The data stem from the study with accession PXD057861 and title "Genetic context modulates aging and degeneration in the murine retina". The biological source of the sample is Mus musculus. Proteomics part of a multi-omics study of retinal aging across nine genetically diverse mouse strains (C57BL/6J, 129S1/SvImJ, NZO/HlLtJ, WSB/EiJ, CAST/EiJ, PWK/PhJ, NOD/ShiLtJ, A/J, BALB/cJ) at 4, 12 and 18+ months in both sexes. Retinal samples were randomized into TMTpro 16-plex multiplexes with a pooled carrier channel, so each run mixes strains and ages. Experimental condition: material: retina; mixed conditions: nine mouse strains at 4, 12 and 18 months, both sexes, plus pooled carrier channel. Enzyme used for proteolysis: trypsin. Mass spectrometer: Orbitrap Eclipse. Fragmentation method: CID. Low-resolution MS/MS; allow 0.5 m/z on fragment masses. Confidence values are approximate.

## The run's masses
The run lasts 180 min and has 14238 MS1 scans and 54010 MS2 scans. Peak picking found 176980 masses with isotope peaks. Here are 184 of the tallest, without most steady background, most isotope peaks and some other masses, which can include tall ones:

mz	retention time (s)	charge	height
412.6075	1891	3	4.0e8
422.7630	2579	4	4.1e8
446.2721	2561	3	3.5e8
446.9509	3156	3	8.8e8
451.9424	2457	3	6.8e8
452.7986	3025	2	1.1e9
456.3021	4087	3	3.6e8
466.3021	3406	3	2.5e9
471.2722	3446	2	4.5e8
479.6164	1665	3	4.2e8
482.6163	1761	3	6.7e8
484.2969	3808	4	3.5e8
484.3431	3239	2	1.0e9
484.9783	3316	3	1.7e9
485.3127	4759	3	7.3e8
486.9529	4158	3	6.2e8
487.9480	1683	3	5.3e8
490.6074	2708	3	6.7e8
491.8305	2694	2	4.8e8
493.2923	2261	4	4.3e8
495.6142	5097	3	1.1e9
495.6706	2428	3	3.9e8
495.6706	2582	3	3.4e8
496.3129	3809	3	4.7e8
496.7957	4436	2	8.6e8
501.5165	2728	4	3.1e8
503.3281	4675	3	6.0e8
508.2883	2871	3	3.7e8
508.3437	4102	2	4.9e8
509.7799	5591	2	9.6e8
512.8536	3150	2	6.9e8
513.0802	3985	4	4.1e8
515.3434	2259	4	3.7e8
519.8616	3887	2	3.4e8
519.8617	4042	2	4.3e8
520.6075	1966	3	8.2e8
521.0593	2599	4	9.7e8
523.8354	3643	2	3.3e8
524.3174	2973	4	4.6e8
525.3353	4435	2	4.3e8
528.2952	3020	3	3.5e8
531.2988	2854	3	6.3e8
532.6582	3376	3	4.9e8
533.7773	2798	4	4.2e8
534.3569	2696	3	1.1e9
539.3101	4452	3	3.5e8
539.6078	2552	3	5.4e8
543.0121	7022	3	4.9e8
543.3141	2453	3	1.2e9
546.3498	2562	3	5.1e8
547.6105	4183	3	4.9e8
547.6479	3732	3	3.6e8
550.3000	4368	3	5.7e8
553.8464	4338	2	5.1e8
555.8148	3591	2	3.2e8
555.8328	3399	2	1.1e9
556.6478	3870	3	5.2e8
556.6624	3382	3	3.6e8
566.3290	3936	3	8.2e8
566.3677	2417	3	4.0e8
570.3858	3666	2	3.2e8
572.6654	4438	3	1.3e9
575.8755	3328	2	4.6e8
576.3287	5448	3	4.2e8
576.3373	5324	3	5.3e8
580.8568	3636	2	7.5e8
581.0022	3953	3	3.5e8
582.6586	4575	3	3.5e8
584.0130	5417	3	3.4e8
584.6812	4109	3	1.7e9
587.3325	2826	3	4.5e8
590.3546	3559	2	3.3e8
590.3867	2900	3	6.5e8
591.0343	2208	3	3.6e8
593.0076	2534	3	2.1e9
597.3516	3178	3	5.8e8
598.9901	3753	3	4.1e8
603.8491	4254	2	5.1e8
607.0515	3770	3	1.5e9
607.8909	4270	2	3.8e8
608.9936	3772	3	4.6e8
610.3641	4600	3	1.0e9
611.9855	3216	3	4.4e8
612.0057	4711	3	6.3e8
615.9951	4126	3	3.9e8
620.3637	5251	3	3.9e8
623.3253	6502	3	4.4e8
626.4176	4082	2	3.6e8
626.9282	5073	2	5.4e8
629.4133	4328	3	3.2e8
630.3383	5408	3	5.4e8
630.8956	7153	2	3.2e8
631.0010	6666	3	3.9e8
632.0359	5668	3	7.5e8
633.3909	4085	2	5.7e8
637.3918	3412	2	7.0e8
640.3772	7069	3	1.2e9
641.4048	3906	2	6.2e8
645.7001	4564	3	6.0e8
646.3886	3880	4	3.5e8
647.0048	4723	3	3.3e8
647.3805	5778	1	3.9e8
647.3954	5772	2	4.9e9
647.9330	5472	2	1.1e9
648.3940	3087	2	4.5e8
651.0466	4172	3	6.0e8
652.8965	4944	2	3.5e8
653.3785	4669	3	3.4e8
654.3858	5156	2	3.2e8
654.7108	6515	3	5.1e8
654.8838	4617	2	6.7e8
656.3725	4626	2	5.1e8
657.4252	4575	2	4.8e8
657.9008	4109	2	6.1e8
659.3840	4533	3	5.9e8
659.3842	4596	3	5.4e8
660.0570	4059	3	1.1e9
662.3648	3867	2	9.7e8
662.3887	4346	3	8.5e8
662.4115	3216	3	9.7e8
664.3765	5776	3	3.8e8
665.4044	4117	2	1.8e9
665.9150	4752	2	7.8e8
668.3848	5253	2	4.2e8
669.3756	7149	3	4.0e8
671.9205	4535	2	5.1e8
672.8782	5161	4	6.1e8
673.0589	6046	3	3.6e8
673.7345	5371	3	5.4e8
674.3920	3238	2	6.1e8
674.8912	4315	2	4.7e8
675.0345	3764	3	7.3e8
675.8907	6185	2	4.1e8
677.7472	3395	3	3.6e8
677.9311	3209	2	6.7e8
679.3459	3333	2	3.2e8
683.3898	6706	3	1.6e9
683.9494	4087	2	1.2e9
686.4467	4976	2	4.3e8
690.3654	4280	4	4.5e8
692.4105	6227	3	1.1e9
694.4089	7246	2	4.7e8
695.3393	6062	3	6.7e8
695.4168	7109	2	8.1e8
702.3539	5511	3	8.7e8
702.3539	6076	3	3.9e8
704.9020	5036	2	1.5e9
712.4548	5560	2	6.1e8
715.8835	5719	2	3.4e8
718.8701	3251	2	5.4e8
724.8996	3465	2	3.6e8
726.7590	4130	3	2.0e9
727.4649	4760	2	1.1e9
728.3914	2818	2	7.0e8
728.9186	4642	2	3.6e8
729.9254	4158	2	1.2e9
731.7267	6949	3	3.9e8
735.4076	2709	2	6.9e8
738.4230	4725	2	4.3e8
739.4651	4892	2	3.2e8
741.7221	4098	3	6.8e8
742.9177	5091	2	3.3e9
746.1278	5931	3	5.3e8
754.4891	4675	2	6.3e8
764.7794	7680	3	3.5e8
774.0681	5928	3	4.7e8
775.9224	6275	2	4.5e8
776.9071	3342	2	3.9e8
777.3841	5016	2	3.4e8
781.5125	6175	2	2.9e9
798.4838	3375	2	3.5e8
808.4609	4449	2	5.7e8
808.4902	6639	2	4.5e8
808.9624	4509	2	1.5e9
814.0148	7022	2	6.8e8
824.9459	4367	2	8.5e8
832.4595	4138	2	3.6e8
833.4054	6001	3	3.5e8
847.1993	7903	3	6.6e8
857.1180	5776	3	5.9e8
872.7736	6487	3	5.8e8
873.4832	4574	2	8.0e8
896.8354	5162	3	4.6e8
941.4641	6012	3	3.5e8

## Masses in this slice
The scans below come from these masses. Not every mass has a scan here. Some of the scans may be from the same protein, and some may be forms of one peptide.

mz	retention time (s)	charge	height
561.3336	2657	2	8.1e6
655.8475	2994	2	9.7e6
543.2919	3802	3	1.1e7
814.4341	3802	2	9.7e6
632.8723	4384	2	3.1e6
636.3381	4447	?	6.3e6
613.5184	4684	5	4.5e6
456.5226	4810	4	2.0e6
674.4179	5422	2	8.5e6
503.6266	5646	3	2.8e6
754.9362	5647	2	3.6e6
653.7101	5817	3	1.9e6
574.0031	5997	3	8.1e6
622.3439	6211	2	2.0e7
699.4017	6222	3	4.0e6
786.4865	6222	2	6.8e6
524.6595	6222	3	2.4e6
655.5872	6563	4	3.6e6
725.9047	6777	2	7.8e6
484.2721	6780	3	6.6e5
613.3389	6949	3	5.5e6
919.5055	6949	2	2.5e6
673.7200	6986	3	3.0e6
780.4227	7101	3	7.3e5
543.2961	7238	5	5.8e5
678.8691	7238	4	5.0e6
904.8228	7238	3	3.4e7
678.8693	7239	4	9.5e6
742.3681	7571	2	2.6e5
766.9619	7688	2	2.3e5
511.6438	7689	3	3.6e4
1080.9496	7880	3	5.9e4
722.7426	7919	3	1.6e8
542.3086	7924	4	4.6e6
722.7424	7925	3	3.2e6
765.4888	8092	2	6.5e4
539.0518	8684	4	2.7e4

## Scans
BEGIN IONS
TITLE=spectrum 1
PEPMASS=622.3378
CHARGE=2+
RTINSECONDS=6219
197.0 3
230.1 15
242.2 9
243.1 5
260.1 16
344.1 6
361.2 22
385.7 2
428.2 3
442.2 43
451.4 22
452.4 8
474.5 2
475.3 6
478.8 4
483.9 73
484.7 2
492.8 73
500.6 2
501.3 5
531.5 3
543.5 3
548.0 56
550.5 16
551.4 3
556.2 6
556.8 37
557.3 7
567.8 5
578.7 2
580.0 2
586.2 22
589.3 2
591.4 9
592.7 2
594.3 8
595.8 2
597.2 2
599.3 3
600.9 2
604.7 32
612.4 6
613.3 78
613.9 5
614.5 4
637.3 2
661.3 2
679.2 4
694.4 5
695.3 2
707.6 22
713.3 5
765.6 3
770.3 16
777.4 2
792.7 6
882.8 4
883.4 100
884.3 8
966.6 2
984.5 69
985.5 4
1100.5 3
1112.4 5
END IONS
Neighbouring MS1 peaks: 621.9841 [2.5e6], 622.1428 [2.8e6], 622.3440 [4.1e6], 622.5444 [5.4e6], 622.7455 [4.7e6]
Marked peaks: 260.1 (y2); 361.2 (y3); 474.5 (y4); 531.5 (y5); 612.4 (b2); 713.3 (b3); 770.3 (b4); 883.4 (b5); 984.5 (b6); 1112.4 (b7); 242.2 (y2-H2O); 344.1 (y3-NH3); 594.3 (b2-H2O); 966.6 (b6-H2O); 613.3 (precursor-H2O²⁺); 884.3 (b5+i); 985.5 (b6+i)
Leading candidate: [TMTpro]-FC[Carbamidomethyl]TGLTQI (very strong)
From: Creatine kinase B-type (Ckb, Q04447)

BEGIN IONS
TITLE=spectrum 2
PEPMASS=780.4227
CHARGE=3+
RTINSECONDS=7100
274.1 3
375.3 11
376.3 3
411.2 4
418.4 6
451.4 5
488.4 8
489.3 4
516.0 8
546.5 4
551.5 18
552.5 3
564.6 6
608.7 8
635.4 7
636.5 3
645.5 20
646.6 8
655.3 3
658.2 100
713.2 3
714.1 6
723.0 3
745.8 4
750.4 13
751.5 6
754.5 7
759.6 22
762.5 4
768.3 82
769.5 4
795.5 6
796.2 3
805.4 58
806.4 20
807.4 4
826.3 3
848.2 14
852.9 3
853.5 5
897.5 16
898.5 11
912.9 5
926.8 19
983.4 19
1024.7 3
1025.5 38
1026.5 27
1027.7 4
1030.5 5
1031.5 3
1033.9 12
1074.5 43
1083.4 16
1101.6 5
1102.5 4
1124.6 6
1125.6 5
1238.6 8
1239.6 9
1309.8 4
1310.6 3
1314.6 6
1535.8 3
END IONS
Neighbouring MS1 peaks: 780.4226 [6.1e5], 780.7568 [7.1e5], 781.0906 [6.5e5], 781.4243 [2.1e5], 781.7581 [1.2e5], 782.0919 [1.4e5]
Marked peaks: 274.1 (y2); 375.3 (y3); 488.4 (y4); 635.4 (y5); 750.4 (y6); 897.5 (y7); 1025.5 (y8); 1124.6 (y9); 1238.6 (y10); 1309.8 (y11); 655.3 (y11²⁺); 768.3 (y13²⁺); 848.2 (y14²⁺); 418.4 (b1); 546.5 (b3); 645.5 (b4); 805.4 (b5); 1030.5 (b7); 516.0 (b7²⁺); 1101.6 (b8); 551.5 (b8²⁺); 608.7 (b9²⁺); 1314.6 (b10); 658.2 (b10²⁺); 795.5 (b12²⁺); 852.9 (b13²⁺); 926.8 (b14²⁺); 983.4 (b15²⁺); 1033.9 (b16²⁺); 1083.4 (b17²⁺); 759.6 (y13-NH3²⁺); 1024.7 (b16-H2O²⁺); 1074.5 (b17-H2O²⁺); 376.3 (y3+i); 636.5 (y5+i); 646.6 (b4+i); 751.5 (y6+i); 806.4 (b5+i); 898.5 (y7+i); 1026.5 (y8+i); 1031.5 (b7+i); 1102.5 (b8+i); 1125.6 (y9+i); 1310.6 (y11+i)
Leading candidate: [TMTpro]-IAGVC[Carbamidomethyl]PQANVQFDFLTVR (very strong)
From: ABC-type organic anion transporter ABCA8B (Abca8b, Q8K440)

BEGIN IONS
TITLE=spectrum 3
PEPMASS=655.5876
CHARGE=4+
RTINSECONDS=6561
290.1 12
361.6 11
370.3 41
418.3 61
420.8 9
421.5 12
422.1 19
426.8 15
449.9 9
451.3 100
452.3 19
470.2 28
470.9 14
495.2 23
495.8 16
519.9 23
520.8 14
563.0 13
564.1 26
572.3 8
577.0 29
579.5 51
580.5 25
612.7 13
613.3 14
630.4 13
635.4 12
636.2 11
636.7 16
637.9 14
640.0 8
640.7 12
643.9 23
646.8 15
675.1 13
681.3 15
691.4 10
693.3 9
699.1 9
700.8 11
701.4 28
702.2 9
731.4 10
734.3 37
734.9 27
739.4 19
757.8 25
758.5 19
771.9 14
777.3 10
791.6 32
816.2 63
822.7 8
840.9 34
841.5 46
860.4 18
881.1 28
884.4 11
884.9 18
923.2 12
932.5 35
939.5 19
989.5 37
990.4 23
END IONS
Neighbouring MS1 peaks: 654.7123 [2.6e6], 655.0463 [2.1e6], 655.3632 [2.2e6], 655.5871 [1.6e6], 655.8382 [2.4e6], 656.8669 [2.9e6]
Marked peaks: 451.3 (y1); 579.5 (y2); 739.4 (y3); 370.3 (y3²⁺); 426.8 (y4²⁺); 939.5 (y5); 519.9 (y6²⁺); 734.3 (y9²⁺); 816.2 (y10²⁺); 418.3 (b1); 630.4 (b3); 731.4 (b4); 860.4 (b5); 989.5 (b6); 791.6 (b10²⁺); 840.9 (b11²⁺); 884.4 (b12²⁺); 452.3 (y1+i); 580.5 (y2+i); 990.4 (b6+i)
Leading candidate: [TMTpro]-IPDTEEYQDWVSLC[Carbamidomethyl]QK[TMTpro] (very strong)
From: Interphotoreceptor matrix proteoglycan 1 (Impg1, Q8R1W8)

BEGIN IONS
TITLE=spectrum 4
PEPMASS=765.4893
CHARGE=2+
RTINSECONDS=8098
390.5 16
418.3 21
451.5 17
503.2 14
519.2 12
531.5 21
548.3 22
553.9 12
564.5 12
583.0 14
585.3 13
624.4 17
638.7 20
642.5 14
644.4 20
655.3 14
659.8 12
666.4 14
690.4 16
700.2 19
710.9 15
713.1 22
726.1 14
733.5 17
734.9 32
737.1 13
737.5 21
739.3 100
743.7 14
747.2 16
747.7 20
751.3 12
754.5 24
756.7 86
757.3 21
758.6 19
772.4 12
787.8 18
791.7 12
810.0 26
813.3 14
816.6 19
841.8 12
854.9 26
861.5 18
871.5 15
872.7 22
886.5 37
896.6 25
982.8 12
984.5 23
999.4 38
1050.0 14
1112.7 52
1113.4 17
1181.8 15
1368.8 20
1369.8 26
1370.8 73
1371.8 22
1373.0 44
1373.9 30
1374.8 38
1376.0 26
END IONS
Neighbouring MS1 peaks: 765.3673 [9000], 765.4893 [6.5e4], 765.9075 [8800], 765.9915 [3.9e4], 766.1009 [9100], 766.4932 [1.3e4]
Marked peaks: 772.4 (y7); 886.5 (y8); 999.4 (y9); 1112.7 (y10); 418.3 (b1); 531.5 (b2); 644.4 (b3); 758.6 (b4); 871.5 (b5); 984.5 (b6); 754.5 (y7-H2O); 1181.8 (b8-H2O); 503.2 (a2); 756.7 (precursor-H2O²⁺)
Leading candidate: [TMTpro]-LLLNLISQVGR (very strong)
From: Transformation/transcription domain-associated protein (Trrap, A0A1D5RLL4)

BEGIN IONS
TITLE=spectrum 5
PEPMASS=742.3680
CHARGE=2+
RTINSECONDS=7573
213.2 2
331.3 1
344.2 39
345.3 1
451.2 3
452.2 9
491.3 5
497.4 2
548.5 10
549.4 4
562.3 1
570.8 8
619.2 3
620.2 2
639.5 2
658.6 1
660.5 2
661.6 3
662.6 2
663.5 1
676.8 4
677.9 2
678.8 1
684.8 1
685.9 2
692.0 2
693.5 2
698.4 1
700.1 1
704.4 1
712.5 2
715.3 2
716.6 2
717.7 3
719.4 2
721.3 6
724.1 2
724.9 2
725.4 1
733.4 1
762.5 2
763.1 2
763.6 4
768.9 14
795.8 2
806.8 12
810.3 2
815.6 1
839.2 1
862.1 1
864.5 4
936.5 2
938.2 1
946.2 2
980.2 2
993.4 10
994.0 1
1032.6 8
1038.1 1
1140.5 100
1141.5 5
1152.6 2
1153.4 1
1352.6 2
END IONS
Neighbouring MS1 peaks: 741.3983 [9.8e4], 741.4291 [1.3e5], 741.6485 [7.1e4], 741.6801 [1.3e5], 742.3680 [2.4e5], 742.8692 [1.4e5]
Marked peaks: 344.2 (y3); 491.3 (y4); 1032.6 (y9); 452.2 (b1); 993.4 (b6); 1140.5 (b7); 721.3 (a4); 1141.5 (b7+i)
Leading candidate: [TMTpro]-FPAEDEFPDL (very strong)
From: Creatine kinase B-type (Ckb, Q04447)

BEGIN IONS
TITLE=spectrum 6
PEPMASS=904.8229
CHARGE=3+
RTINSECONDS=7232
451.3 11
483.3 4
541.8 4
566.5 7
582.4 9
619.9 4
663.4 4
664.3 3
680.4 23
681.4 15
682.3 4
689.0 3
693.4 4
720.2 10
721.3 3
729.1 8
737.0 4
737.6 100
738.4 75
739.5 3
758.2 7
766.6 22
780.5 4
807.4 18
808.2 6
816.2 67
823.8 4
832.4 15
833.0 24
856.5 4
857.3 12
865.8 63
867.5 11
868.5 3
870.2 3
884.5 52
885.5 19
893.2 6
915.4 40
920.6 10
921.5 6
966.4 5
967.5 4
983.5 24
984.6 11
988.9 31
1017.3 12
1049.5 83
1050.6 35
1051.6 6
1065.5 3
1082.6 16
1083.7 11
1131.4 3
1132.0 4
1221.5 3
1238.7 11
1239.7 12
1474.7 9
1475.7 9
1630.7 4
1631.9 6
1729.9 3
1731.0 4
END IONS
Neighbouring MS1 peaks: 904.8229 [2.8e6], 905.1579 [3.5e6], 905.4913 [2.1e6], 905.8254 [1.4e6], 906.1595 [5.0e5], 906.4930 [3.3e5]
Marked peaks: 451.3 (y1); 680.4 (y3); 884.5 (y5); 983.5 (y6); 1082.6 (y7); 541.8 (y7²⁺); 1238.7 (y9); 619.9 (y9²⁺); 832.4 (y13²⁺); 693.4 (b4); 807.4 (b5); 920.6 (b6); 1049.5 (b7); 1474.7 (b11); 766.6 (b12²⁺); 1630.7 (b13); 816.2 (b13²⁺); 1729.9 (b14); 865.8 (b14²⁺); 915.4 (b15²⁺); 988.9 (b16²⁺); 1017.3 (b17²⁺); 663.4 (y3-NH3); 867.5 (y5-NH3); 729.1 (b11-H2O²⁺); 856.5 (b14-H2O²⁺); 737.6 (b11²⁺ or y4); 808.2 (b5+i); 868.5 (y5-NH3+i); 885.5 (y5+i); 921.5 (b6+i); 984.6 (y6+i); 1050.6 (b7+i); 1083.7 (y7+i); 1475.7 (b11+i)
Leading candidate: [TMTpro]-GMSLNLEPDNVGVVVFGNDK[TMTpro] (very strong)
From: ATP synthase F(1) complex subunit alpha, mitochondrial (Atp5f1a, Q03265)

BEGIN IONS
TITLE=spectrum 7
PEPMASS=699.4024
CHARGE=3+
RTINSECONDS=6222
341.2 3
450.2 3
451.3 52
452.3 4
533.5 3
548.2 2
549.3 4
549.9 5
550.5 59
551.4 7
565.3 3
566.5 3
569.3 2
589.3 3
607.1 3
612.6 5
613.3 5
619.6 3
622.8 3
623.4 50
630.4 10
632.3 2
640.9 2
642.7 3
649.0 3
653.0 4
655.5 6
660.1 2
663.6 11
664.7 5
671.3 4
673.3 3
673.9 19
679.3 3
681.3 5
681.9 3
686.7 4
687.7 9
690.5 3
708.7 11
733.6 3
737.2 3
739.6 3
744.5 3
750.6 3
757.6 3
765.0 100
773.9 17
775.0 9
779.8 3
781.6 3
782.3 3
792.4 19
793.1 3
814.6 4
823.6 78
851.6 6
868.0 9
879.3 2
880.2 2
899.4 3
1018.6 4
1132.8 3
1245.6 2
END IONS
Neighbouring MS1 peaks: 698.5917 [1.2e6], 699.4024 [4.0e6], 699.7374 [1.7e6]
Marked peaks: 451.3 (y1); 550.5 (y2); 663.6 (y3); 750.6 (y4); 851.6 (y5); 653.0 (y9²⁺); 792.4 (b4); 1018.6 (b6); 1245.6 (b8); 623.4 (b8²⁺); 673.9 (b9²⁺); 823.6 (b12²⁺); 708.7 (b10-H2O²⁺); 765.0 (b11-H2O²⁺); 452.3 (y1+i); 551.4 (y2+i); 664.7 (y3+i)
Leading candidate: [TMTpro]-EVC[Carbamidomethyl]VPENITSLVK[TMTpro] (very strong)
From: ABC-type organic anion transporter ABCA8B (Abca8b, Q8K440)

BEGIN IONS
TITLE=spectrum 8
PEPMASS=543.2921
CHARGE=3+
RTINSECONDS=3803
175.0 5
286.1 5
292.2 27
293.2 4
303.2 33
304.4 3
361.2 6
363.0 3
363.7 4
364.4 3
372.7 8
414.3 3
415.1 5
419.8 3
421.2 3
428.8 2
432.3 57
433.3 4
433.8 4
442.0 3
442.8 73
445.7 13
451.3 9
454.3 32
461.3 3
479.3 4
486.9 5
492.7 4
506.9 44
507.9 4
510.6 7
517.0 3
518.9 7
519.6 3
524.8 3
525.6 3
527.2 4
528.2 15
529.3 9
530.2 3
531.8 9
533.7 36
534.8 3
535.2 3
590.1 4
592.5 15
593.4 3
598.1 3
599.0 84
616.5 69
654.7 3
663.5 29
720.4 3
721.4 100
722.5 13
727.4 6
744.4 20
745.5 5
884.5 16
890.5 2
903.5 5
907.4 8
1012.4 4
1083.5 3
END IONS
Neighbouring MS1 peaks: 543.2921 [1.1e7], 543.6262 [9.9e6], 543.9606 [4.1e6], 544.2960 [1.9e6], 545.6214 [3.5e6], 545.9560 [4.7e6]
Marked peaks: 303.2 (y2); 432.3 (y3); 616.5 (y5); 744.4 (y6); 372.7 (y6²⁺); 907.4 (y7); 454.3 (y7²⁺); 518.9 (y8²⁺); 479.3 (b2); 592.5 (b3); 721.4 (b4); 884.5 (b5); 442.8 (b5²⁺); 506.9 (b6²⁺); 1083.5 (b7); 599.0 (b8²⁺); 663.5 (b9²⁺); 286.1 (y2-NH3); 414.3 (y3-H2O); 528.2 (y4-NH3); 890.5 (y7-NH3); 461.3 (b2-H2O); 451.3 (a2); 445.7 (y7-NH3²⁺ or y7-H2O²⁺); 433.3 (y3+i); 593.4 (b3+i); 722.5 (b4+i); 745.5 (y6+i)
Leading candidate: [TMTpro]-SSLEYQALEQR (very strong)
From: Interphotoreceptor matrix proteoglycan 1 (Impg1, Q8R1W8)

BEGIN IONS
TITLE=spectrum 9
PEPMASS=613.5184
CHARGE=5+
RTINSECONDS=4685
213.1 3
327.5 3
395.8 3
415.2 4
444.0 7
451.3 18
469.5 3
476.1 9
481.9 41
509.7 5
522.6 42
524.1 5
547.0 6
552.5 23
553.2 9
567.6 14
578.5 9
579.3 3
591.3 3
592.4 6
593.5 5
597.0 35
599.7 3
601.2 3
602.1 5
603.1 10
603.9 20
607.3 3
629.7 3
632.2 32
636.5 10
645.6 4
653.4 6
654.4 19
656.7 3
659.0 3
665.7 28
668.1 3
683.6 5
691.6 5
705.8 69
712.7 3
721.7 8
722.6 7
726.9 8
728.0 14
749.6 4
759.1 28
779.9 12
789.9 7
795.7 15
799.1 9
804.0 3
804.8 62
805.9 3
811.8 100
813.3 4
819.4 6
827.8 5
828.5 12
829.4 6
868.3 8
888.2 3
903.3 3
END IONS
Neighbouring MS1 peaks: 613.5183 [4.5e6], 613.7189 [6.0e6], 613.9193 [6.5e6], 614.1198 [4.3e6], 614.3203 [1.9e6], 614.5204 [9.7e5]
Marked peaks: 451.3 (y1); 522.6 (y2); 578.5 (y7²⁺); 665.7 (y9²⁺); 481.9 (y10³⁺); 779.9 (y11²⁺); 552.5 (y12³⁺); 721.7 (b3); 567.6 (b7²⁺); 632.2 (b8²⁺); 705.8 (b9²⁺); 811.8 (b11²⁺); 868.3 (b12²⁺); 759.1 (b17³⁺); 804.8 (b18³⁺); 636.5 (y3-NH3)
Leading candidate: [TMTpro]-LRFPAEDEFPDLSSHNNHMAK[TMTpro] (very strong)
From: Creatine kinase B-type (Ckb, Q04447)

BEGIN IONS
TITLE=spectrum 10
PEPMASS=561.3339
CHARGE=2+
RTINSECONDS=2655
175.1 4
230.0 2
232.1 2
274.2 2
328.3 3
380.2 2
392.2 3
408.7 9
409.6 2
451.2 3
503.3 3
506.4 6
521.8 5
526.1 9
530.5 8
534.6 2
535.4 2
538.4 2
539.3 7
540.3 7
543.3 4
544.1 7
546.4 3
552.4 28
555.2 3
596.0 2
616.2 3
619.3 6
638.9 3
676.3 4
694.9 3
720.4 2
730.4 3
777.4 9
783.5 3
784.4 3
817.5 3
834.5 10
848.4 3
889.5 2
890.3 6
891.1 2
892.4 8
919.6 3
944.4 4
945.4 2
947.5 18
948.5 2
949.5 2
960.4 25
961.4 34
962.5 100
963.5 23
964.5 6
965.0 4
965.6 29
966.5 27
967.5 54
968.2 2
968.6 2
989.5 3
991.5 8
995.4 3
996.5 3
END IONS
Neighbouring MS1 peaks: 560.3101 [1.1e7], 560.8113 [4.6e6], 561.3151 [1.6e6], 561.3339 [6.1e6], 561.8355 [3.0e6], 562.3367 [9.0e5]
Marked peaks: 175.1 (y1); 503.3 (y5); 730.4 (y7); 392.2 (b1); 506.4 (b2); 619.3 (b3); 676.3 (b4); 777.4 (b5); 834.5 (b6); 947.5 (b7); 328.3 (y3-NH3); 817.5 (b6-NH3); 919.6 (a7); 552.4 (precursor-H2O²⁺); 948.5 (b7+i)
Leading candidate: [TMTpro]-SNLGTGLR (strong)
From: Creatine kinase B-type (Ckb, Q04447) (or a close relative)

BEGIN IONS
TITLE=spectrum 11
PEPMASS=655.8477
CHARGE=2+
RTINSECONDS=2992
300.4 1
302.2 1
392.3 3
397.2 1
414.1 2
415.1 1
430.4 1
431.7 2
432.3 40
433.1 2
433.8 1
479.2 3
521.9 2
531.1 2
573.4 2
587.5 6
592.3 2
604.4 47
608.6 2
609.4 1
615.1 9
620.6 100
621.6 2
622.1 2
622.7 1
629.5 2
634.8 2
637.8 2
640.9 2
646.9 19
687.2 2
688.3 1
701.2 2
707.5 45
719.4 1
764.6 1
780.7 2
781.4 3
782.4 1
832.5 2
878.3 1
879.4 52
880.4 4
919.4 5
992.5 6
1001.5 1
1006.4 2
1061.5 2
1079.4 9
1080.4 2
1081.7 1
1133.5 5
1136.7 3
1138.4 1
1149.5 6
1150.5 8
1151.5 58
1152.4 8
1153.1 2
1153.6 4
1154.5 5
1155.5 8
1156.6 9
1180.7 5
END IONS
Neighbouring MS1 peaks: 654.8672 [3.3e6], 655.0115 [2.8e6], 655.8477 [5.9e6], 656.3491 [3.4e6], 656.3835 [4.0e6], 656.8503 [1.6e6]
Marked peaks: 432.3 (y4); 604.4 (y6); 832.5 (y8); 919.4 (y9); 392.3 (b1); 479.2 (b2); 592.3 (b3); 707.5 (b4); 879.4 (b6); 992.5 (b7); 1079.4 (b8); 1136.7 (b9); 701.2 (y7-H2O); 646.9 (precursor-H2O²⁺); 880.4 (b6+i); 1080.4 (b8+i)
Leading candidate: [TMTpro]-SSLDGDLSGR (very strong)
From: Creatine kinase B-type (Ckb, Q04447)

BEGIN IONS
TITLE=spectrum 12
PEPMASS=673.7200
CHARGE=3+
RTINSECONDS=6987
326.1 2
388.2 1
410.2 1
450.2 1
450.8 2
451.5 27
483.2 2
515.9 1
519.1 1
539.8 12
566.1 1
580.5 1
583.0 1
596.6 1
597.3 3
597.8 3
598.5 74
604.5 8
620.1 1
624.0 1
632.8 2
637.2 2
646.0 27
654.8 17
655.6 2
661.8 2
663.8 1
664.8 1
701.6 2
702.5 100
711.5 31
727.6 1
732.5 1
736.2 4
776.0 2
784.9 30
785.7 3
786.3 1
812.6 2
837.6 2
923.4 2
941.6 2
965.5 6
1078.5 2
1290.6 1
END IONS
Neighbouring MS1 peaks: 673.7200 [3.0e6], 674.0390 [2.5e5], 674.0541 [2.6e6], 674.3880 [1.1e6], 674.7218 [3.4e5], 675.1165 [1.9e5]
Marked peaks: 451.5 (y1); 598.5 (y2); 711.5 (y3); 812.6 (y4); 736.2 (b4); 965.5 (b6); 483.2 (b6²⁺); 539.8 (b7²⁺); 604.5 (b8²⁺); 654.8 (b9²⁺); 784.9 (b11²⁺); 646.0 (b9-H2O²⁺); 702.5 (b10-H2O²⁺); 776.0 (b11-H2O²⁺)
Leading candidate: [TMTpro]-C[Carbamidomethyl]TGLTQIETLFK[TMTpro] (very strong)
From: Creatine kinase B-type (Ckb, Q04447)

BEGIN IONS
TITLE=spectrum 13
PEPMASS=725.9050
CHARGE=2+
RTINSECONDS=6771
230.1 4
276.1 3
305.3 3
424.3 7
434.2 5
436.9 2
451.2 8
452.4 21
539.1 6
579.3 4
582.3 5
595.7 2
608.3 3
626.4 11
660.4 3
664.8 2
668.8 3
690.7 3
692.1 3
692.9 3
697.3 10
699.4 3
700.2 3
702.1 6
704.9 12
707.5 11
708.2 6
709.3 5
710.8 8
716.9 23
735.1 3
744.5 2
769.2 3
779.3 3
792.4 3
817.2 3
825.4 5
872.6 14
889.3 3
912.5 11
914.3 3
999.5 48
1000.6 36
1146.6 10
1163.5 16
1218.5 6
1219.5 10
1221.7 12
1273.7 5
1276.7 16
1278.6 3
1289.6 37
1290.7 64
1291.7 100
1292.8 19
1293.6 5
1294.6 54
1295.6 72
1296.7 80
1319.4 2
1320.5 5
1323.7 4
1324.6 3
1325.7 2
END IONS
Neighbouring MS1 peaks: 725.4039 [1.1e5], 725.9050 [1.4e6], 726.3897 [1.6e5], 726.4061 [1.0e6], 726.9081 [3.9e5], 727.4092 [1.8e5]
Marked peaks: 451.2 (y3); 579.3 (y4); 825.4 (y6); 912.5 (y7); 999.5 (y8); 452.4 (b1); 626.4 (b3); 872.6 (b5); 1163.5 (b7); 1276.7 (b8); 434.2 (y3-NH3); 608.3 (b3-H2O); 707.5 (b4-H2O); 1146.6 (b7-NH3); 424.3 (a1); 697.3 (a4); 716.9 (precursor-H2O²⁺)
Leading candidate: [TMTpro]-FSSVFQYLR (very strong)
From: 3-hydroxyisobutyrate dehydrogenase, mitochondrial (Hibadh, Q99L13)

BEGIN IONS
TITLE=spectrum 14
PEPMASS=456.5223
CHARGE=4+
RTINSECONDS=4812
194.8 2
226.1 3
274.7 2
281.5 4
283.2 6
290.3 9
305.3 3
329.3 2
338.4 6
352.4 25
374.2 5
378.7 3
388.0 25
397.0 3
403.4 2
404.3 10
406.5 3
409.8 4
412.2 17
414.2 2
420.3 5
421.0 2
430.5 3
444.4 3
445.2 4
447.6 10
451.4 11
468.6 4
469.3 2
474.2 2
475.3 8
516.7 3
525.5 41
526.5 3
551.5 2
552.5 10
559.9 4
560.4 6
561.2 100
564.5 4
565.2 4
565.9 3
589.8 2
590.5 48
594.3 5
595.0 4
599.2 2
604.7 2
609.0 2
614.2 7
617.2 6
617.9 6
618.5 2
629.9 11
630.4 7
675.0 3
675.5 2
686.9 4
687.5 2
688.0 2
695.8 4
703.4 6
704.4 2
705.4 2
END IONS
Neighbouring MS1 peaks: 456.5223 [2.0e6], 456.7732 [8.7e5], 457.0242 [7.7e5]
Marked peaks: 451.4 (y1); 525.5 (y6²⁺); 561.2 (y7²⁺); 412.2 (y8³⁺); 675.0 (y9²⁺); 404.3 (b1); 475.3 (b2); 590.5 (b3); 352.4 (b4²⁺); 388.0 (b5²⁺); 629.9 (b9²⁺); 686.9 (b10²⁺)
Leading candidate: [TMTpro]-VADIALHYANK[TMTpro] (very strong)
From: T-complex protein 1 subunit theta (Cct8, P42932)

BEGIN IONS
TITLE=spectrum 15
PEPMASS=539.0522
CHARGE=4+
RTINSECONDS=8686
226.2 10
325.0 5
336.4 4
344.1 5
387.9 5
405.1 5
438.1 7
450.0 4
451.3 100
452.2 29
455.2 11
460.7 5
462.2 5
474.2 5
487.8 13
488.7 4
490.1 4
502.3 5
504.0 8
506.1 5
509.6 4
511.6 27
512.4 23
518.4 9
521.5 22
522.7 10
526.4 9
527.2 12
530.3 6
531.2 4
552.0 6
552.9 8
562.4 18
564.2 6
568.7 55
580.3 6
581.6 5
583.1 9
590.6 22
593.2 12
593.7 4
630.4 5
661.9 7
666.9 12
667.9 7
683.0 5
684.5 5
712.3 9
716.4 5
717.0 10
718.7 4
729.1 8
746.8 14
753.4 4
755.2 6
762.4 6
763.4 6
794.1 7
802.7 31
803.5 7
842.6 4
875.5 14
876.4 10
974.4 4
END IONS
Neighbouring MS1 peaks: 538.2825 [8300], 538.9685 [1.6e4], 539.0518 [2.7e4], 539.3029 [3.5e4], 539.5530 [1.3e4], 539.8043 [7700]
Marked peaks: 451.3 (y1); 226.2 (y1²⁺); 526.4 (y7²⁺); 590.6 (y8²⁺); 405.1 (b4); 762.4 (b7); 875.5 (b8); 487.8 (b9²⁺); 666.9 (b12²⁺); 802.7 (b15²⁺); 452.2 (y1+i); 876.4 (b8+i)
Leading candidate: LGFSEVELVQMVVDGVK[TMTpro] (strong)
From: Creatine kinase B-type (Ckb, Q04447)

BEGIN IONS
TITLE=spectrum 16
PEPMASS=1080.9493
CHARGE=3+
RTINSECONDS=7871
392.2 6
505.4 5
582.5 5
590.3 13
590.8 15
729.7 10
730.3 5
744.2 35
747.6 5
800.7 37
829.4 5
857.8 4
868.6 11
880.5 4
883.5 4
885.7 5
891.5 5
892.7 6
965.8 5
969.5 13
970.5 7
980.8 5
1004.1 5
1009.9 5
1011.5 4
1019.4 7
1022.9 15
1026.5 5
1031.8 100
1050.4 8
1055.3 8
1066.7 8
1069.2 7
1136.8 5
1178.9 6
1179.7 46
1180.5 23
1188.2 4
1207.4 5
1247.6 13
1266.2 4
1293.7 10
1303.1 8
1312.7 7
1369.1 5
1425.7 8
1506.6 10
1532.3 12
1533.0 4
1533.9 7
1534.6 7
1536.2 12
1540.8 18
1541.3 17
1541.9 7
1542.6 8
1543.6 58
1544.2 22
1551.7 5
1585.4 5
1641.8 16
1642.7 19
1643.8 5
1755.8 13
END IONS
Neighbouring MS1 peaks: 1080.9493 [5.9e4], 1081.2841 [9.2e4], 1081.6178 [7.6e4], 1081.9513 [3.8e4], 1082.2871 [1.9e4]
Marked peaks: 868.6 (y8); 969.5 (y9); 1179.7 (y11); 1293.7 (y12); 1641.8 (y16); 1247.6 (y21²⁺); 1425.7 (y24²⁺); 392.2 (b1); 505.4 (b2); 747.6 (b4); 744.2 (b8²⁺); 800.7 (b9²⁺); 857.8 (b11²⁺); 1136.8 (b16²⁺); 1266.2 (b19²⁺); 1533.9 (b24²⁺); 590.8 (b5²⁺ or y11²⁺); 1022.9 (b14-H2O²⁺ or y20-H2O²⁺); 1031.8 (b14²⁺ or y20²⁺); 970.5 (y9+i); 1642.7 (y16+i)
Leading candidate: [TMTpro]-SLIEK[TMTpro]PPILGGSFNPITGTMLSGFR (very strong)
From: Mediator of RNA polymerase II transcription subunit 19 (Med19, Q8C1S0)

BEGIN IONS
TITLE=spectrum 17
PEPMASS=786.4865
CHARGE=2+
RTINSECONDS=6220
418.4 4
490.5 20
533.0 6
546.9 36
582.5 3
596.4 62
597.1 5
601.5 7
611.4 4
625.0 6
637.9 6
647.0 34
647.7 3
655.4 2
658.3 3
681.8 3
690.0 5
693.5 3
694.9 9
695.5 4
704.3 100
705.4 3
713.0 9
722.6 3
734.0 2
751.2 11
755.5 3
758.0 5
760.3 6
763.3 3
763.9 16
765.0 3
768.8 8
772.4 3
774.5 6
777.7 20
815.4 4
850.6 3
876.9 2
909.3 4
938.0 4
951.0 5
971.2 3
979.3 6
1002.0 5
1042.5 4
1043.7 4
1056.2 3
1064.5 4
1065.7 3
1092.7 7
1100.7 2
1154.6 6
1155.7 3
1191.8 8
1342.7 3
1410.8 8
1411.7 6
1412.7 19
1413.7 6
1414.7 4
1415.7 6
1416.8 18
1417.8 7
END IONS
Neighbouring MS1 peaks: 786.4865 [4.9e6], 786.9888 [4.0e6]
Marked peaks: 1154.6 (y7); 418.4 (b1); 850.6 (b2); 1092.7 (b4); 546.9 (b4²⁺); 1191.8 (b5); 596.4 (b5²⁺); 647.0 (b6²⁺); 704.3 (b7²⁺); 694.9 (b7-H2O²⁺); 777.7 (precursor-H2O²⁺); 1155.7 (y7+i)
Leading candidate: [TMTpro]-LK[TMTpro]EIVTNF (very strong)
From: ATP synthase F(1) complex subunit alpha, mitochondrial (Atp5f1a, Q03265)

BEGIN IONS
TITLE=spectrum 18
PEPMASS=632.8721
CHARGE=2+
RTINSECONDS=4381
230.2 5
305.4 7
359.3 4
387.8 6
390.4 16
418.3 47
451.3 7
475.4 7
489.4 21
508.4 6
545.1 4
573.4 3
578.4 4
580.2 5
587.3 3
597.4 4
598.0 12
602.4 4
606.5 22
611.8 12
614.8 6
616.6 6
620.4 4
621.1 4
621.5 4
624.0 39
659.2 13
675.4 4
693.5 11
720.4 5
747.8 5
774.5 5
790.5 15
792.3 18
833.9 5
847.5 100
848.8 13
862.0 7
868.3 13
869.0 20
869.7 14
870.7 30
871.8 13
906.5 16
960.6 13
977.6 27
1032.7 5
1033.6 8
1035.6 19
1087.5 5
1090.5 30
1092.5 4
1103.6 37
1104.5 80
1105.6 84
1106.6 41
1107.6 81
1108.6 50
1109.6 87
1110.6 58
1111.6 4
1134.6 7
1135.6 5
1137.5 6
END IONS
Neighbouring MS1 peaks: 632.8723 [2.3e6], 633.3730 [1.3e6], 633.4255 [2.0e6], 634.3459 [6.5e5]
Marked peaks: 359.3 (y3); 790.5 (y7); 847.5 (y8); 418.3 (b1); 475.4 (b2); 606.5 (b3); 693.5 (b4); 906.5 (b6); 977.6 (b7); 1090.5 (b8); 675.4 (b4-H2O); 774.5 (b5-H2O); 960.6 (b7-NH3); 390.4 (a1); 578.4 (a3); 624.0 (precursor-H2O²⁺)
Leading candidate: [TMTpro]-IGMSVNALR (very strong)
From: Transcription elongation factor A protein 1 (Tcea1, P10711)

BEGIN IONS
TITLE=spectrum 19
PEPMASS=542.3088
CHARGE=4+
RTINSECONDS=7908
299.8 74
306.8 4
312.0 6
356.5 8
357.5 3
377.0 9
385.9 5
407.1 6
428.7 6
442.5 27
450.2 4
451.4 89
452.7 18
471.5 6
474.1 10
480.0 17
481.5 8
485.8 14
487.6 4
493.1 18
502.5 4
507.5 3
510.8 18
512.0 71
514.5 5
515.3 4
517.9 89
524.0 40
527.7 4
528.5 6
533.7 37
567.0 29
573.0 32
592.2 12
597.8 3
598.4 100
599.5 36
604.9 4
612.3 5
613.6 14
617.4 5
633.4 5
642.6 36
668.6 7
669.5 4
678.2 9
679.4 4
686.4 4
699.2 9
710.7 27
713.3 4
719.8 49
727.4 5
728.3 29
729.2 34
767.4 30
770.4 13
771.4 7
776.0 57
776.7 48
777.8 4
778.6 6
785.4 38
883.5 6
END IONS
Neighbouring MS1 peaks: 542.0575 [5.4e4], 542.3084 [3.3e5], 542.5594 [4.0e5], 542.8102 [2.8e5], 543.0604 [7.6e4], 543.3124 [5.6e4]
Relative to scan 12, this peptide measures about 147.07 Da heavier. Shared peaks include that scan's y1 and y2. Moved by the same mass, divided by the ion's charge: that scan's b4 to 883.5 (b5 here), b7²⁺ to 613.6 (b8²⁺ here), b8²⁺ to 678.2 (b9²⁺ here), b9²⁺ to 728.3 (b10²⁺ here).
Marked peaks: 451.4 (y1); 598.4 (y2); 299.8 (y2²⁺); 356.5 (y3²⁺); 592.2 (y7²⁺); 642.6 (y8²⁺); 699.2 (y9²⁺); 612.3 (b2); 713.3 (b3); 770.4 (b4); 883.5 (b5); 442.5 (b5²⁺); 493.1 (b6²⁺); 613.6 (b8²⁺); 678.2 (b9²⁺); 728.3 (b10²⁺); 785.4 (b11²⁺); 776.0 (b11-H2O²⁺); 599.5 (y2+i); 771.4 (b4+i)
Leading candidate: [TMTpro]-FC[Carbamidomethyl]TGLTQIETLFK[TMTpro] (very strong)
From: Creatine kinase B-type (Ckb, Q04447)

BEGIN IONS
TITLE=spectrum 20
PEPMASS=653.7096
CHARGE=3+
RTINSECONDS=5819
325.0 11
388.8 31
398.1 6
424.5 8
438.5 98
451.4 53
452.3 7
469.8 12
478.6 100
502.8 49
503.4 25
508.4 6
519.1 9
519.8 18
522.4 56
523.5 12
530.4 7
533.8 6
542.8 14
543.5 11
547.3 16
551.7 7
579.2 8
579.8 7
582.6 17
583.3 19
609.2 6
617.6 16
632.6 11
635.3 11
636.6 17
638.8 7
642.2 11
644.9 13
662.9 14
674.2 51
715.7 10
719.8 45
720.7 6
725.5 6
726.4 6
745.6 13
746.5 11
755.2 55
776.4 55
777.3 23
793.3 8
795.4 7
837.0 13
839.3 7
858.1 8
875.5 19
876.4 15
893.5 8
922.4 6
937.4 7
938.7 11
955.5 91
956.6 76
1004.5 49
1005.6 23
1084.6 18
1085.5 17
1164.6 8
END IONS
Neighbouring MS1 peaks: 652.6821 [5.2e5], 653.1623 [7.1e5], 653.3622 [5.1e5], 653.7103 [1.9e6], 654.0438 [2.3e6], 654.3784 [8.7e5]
Marked peaks: 530.4 (y4); 955.5 (y8); 478.6 (y8²⁺); 1084.6 (y9); 542.8 (y9²⁺); 776.4 (b4); 388.8 (b4²⁺); 875.5 (b5); 1004.5 (b6); 502.8 (b6²⁺); 715.7 (b10²⁺); 533.8 (y9-H2O²⁺); 1005.6 (b6+i)
Leading candidate: [TMTpro]-TLEQVEPLNTEILR (very strong)
From: ABC-type organic anion transporter ABCA8B (Abca8b, Q8K440)

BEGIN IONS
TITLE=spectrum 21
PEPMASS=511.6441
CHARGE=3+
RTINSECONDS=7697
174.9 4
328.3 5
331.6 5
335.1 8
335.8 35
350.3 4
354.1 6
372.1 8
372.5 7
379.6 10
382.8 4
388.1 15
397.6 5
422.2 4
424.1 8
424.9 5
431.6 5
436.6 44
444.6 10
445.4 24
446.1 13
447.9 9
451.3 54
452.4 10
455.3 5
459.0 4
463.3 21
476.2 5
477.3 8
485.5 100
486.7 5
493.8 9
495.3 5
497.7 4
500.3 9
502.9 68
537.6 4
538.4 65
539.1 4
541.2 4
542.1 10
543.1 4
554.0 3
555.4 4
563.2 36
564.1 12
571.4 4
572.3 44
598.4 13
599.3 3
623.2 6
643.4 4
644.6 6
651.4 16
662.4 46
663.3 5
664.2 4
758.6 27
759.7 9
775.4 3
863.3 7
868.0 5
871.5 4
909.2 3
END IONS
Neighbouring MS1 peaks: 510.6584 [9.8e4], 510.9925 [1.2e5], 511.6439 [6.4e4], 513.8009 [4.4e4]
Marked peaks: 563.2 (y4); 662.4 (y5); 331.6 (y5²⁺); 775.4 (y6); 388.1 (y6²⁺); 445.4 (y7²⁺); 644.6 (b3); 758.6 (b4); 436.6 (b5²⁺); 485.5 (b6²⁺); 564.1 (y4+i); 663.3 (y5+i); 759.7 (b4+i)
Leading candidate: [TMTpro]-LLLNLVDC[Carbamidomethyl]IR (very strong)
From: Transformation/transcription domain-associated protein (Trrap, A0A1D5RLL4)

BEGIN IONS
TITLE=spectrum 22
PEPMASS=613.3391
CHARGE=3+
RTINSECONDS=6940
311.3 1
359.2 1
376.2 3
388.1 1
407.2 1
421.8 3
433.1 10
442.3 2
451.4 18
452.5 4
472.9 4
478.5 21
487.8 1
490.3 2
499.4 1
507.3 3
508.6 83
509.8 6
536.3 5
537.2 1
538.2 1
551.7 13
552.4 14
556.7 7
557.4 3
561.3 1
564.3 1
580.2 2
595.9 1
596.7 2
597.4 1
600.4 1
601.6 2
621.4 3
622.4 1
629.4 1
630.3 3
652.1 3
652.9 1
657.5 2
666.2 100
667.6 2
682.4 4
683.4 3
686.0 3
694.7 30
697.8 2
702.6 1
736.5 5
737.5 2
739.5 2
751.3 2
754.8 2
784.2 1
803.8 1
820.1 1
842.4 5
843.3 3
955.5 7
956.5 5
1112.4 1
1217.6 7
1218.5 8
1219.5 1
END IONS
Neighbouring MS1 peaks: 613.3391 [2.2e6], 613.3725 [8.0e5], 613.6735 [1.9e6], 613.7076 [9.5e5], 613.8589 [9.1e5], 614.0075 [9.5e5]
Marked peaks: 451.4 (y1); 508.6 (y2); 621.4 (y3); 736.5 (y4); 682.4 (b3); 842.4 (b4); 955.5 (b5); 478.5 (b5²⁺); 551.7 (b6²⁺); 1217.6 (b7); 666.2 (b8²⁺); 694.7 (b9²⁺); 507.3 (a2); 452.5 (y1+i); 622.4 (y3+i); 737.5 (y4+i); 843.3 (b4+i); 956.5 (b5+i)
Leading candidate: [TMTpro]-ETFC[Carbamidomethyl]LFDIGK[TMTpro] (very strong)
From: Interphotoreceptor matrix proteoglycan 1 (Impg1, Q8R1W8)

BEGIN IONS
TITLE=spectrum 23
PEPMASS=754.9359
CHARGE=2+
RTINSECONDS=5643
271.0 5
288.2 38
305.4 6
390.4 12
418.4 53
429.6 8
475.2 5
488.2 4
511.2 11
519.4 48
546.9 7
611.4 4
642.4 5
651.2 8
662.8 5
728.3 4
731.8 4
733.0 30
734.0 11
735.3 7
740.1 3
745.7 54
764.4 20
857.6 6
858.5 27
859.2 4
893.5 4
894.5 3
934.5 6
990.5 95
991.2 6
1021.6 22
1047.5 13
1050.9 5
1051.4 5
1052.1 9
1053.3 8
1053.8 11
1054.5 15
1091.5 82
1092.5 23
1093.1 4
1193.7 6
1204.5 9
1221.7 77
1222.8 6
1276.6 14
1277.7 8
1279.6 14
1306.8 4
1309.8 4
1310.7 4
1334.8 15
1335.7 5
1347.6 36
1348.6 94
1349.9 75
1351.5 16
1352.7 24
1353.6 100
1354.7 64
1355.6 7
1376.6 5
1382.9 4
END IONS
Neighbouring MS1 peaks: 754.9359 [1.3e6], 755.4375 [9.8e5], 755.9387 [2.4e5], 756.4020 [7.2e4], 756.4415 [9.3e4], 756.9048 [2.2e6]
Marked peaks: 288.2 (y2); 488.2 (y4); 651.2 (y5); 764.4 (y6); 893.5 (y7); 990.5 (y8); 1091.5 (y9); 418.4 (b1); 519.4 (b2); 858.5 (b5); 1021.6 (b6); 1221.7 (b8); 1334.8 (b9); 728.3 (b4-NH3); 1193.7 (a8); 745.7 (precursor-H2O²⁺); 1222.8 (b8+i); 1335.7 (b9+i)
Leading candidate: [TMTpro]-LTPELYAELR (very strong)
From: Creatine kinase B-type (Ckb, Q04447)

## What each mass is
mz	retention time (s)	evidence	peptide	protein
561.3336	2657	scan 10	[TMTpro]-SNLGTGLR	Ckb (or a close relative)
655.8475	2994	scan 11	[TMTpro]-SSLDGDLSGR	Ckb
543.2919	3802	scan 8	[TMTpro]-SSLEYQALEQR	Impg1
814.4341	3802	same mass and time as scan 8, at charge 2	[TMTpro]-SSLEYQALEQR	Impg1
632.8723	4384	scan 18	[TMTpro]-IGMSVNALR	Tcea1
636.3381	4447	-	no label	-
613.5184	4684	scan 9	[TMTpro]-LRFPAEDEFPDLSSHNNHMAK[TMTpro]	Ckb
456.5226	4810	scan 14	[TMTpro]-VADIALHYANK[TMTpro]	Cct8
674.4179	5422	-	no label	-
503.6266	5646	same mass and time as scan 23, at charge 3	[TMTpro]-LTPELYAELR	Ckb
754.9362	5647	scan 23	[TMTpro]-LTPELYAELR	Ckb
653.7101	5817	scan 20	[TMTpro]-TLEQVEPLNTEILR	Abca8b
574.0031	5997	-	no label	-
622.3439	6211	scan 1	[TMTpro]-FC[Carbamidomethyl]TGLTQI	Ckb
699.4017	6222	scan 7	[TMTpro]-EVC[Carbamidomethyl]VPENITSLVK[TMTpro]	Abca8b
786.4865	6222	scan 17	[TMTpro]-LK[TMTpro]EIVTNF	Atp5f1a
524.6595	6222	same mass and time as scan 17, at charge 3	[TMTpro]-LK[TMTpro]EIVTNF	Atp5f1a
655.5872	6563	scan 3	[TMTpro]-IPDTEEYQDWVSLC[Carbamidomethyl]QK[TMTpro]	Impg1
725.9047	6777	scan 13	[TMTpro]-FSSVFQYLR	Hibadh
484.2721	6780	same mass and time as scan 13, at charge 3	[TMTpro]-FSSVFQYLR	Hibadh
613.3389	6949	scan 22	[TMTpro]-ETFC[Carbamidomethyl]LFDIGK[TMTpro]	Impg1
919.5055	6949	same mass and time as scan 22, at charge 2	[TMTpro]-ETFC[Carbamidomethyl]LFDIGK[TMTpro]	Impg1
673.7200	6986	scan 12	[TMTpro]-C[Carbamidomethyl]TGLTQIETLFK[TMTpro]	Ckb
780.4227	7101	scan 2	[TMTpro]-IAGVC[Carbamidomethyl]PQANVQFDFLTVR	Abca8b
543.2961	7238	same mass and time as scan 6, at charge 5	[TMTpro]-GMSLNLEPDNVGVVVFGNDK[TMTpro]	Atp5f1a
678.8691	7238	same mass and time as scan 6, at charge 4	[TMTpro]-GMSLNLEPDNVGVVVFGNDK[TMTpro]	Atp5f1a
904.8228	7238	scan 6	[TMTpro]-GMSLNLEPDNVGVVVFGNDK[TMTpro]	Atp5f1a
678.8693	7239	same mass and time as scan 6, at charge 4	[TMTpro]-GMSLNLEPDNVGVVVFGNDK[TMTpro]	Atp5f1a
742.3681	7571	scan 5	[TMTpro]-FPAEDEFPDL	Ckb
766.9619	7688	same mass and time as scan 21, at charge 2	[TMTpro]-LLLNLVDC[Carbamidomethyl]IR	Trrap
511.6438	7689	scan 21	[TMTpro]-LLLNLVDC[Carbamidomethyl]IR	Trrap
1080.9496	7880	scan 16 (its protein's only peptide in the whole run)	[TMTpro]-SLIEK[TMTpro]PPILGGSFNPITGTMLSGFR	Med19 (rests on one peptide)
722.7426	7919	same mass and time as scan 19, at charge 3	[TMTpro]-FC[Carbamidomethyl]TGLTQIETLFK[TMTpro]	Ckb
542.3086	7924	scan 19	[TMTpro]-FC[Carbamidomethyl]TGLTQIETLFK[TMTpro]	Ckb
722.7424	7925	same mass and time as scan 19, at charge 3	[TMTpro]-FC[Carbamidomethyl]TGLTQIETLFK[TMTpro]	Ckb
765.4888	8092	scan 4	[TMTpro]-LLLNLISQVGR	Trrap
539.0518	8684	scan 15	LGFSEVELVQMVVDGVK[TMTpro]	Ckb

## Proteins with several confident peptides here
- Scans 1, 5, 9, 10, 11, 12, 15, 19 and 23: 9 peptides of Creatine kinase B-type (Ckb, Q04447). These scans cover residues 12-32, 34-43, 163-172, 253-265, 285-292 and 342-358 of its 381 residues. 1 of the peptides could also come from a close relative.
- Scans 2, 7 and 20: 3 peptides of ABC-type organic anion transporter ABCA8B (Abca8b, Q8K440). These scans cover residues 558-575, 717-729 and 1519-1532 of its 1620 residues.
- Scans 3, 8 and 22: 3 peptides of Interphotoreceptor matrix proteoglycan 1 (Impg1, Q8R1W8). These scans cover residues 116-141 and 598-608 of its 798 residues.
- Scans 4 and 21: 2 peptides of Transformation/transcription domain-associated protein (Trrap, A0A1D5RLL4). These scans cover residues 422-431 and 3249-3259 of its 3859 residues.
- Scans 6 and 17: 2 peptides of ATP synthase F(1) complex subunit alpha, mitochondrial (Atp5f1a, Q03265). These scans cover residues 104-123 and 540-547 of its 553 residues.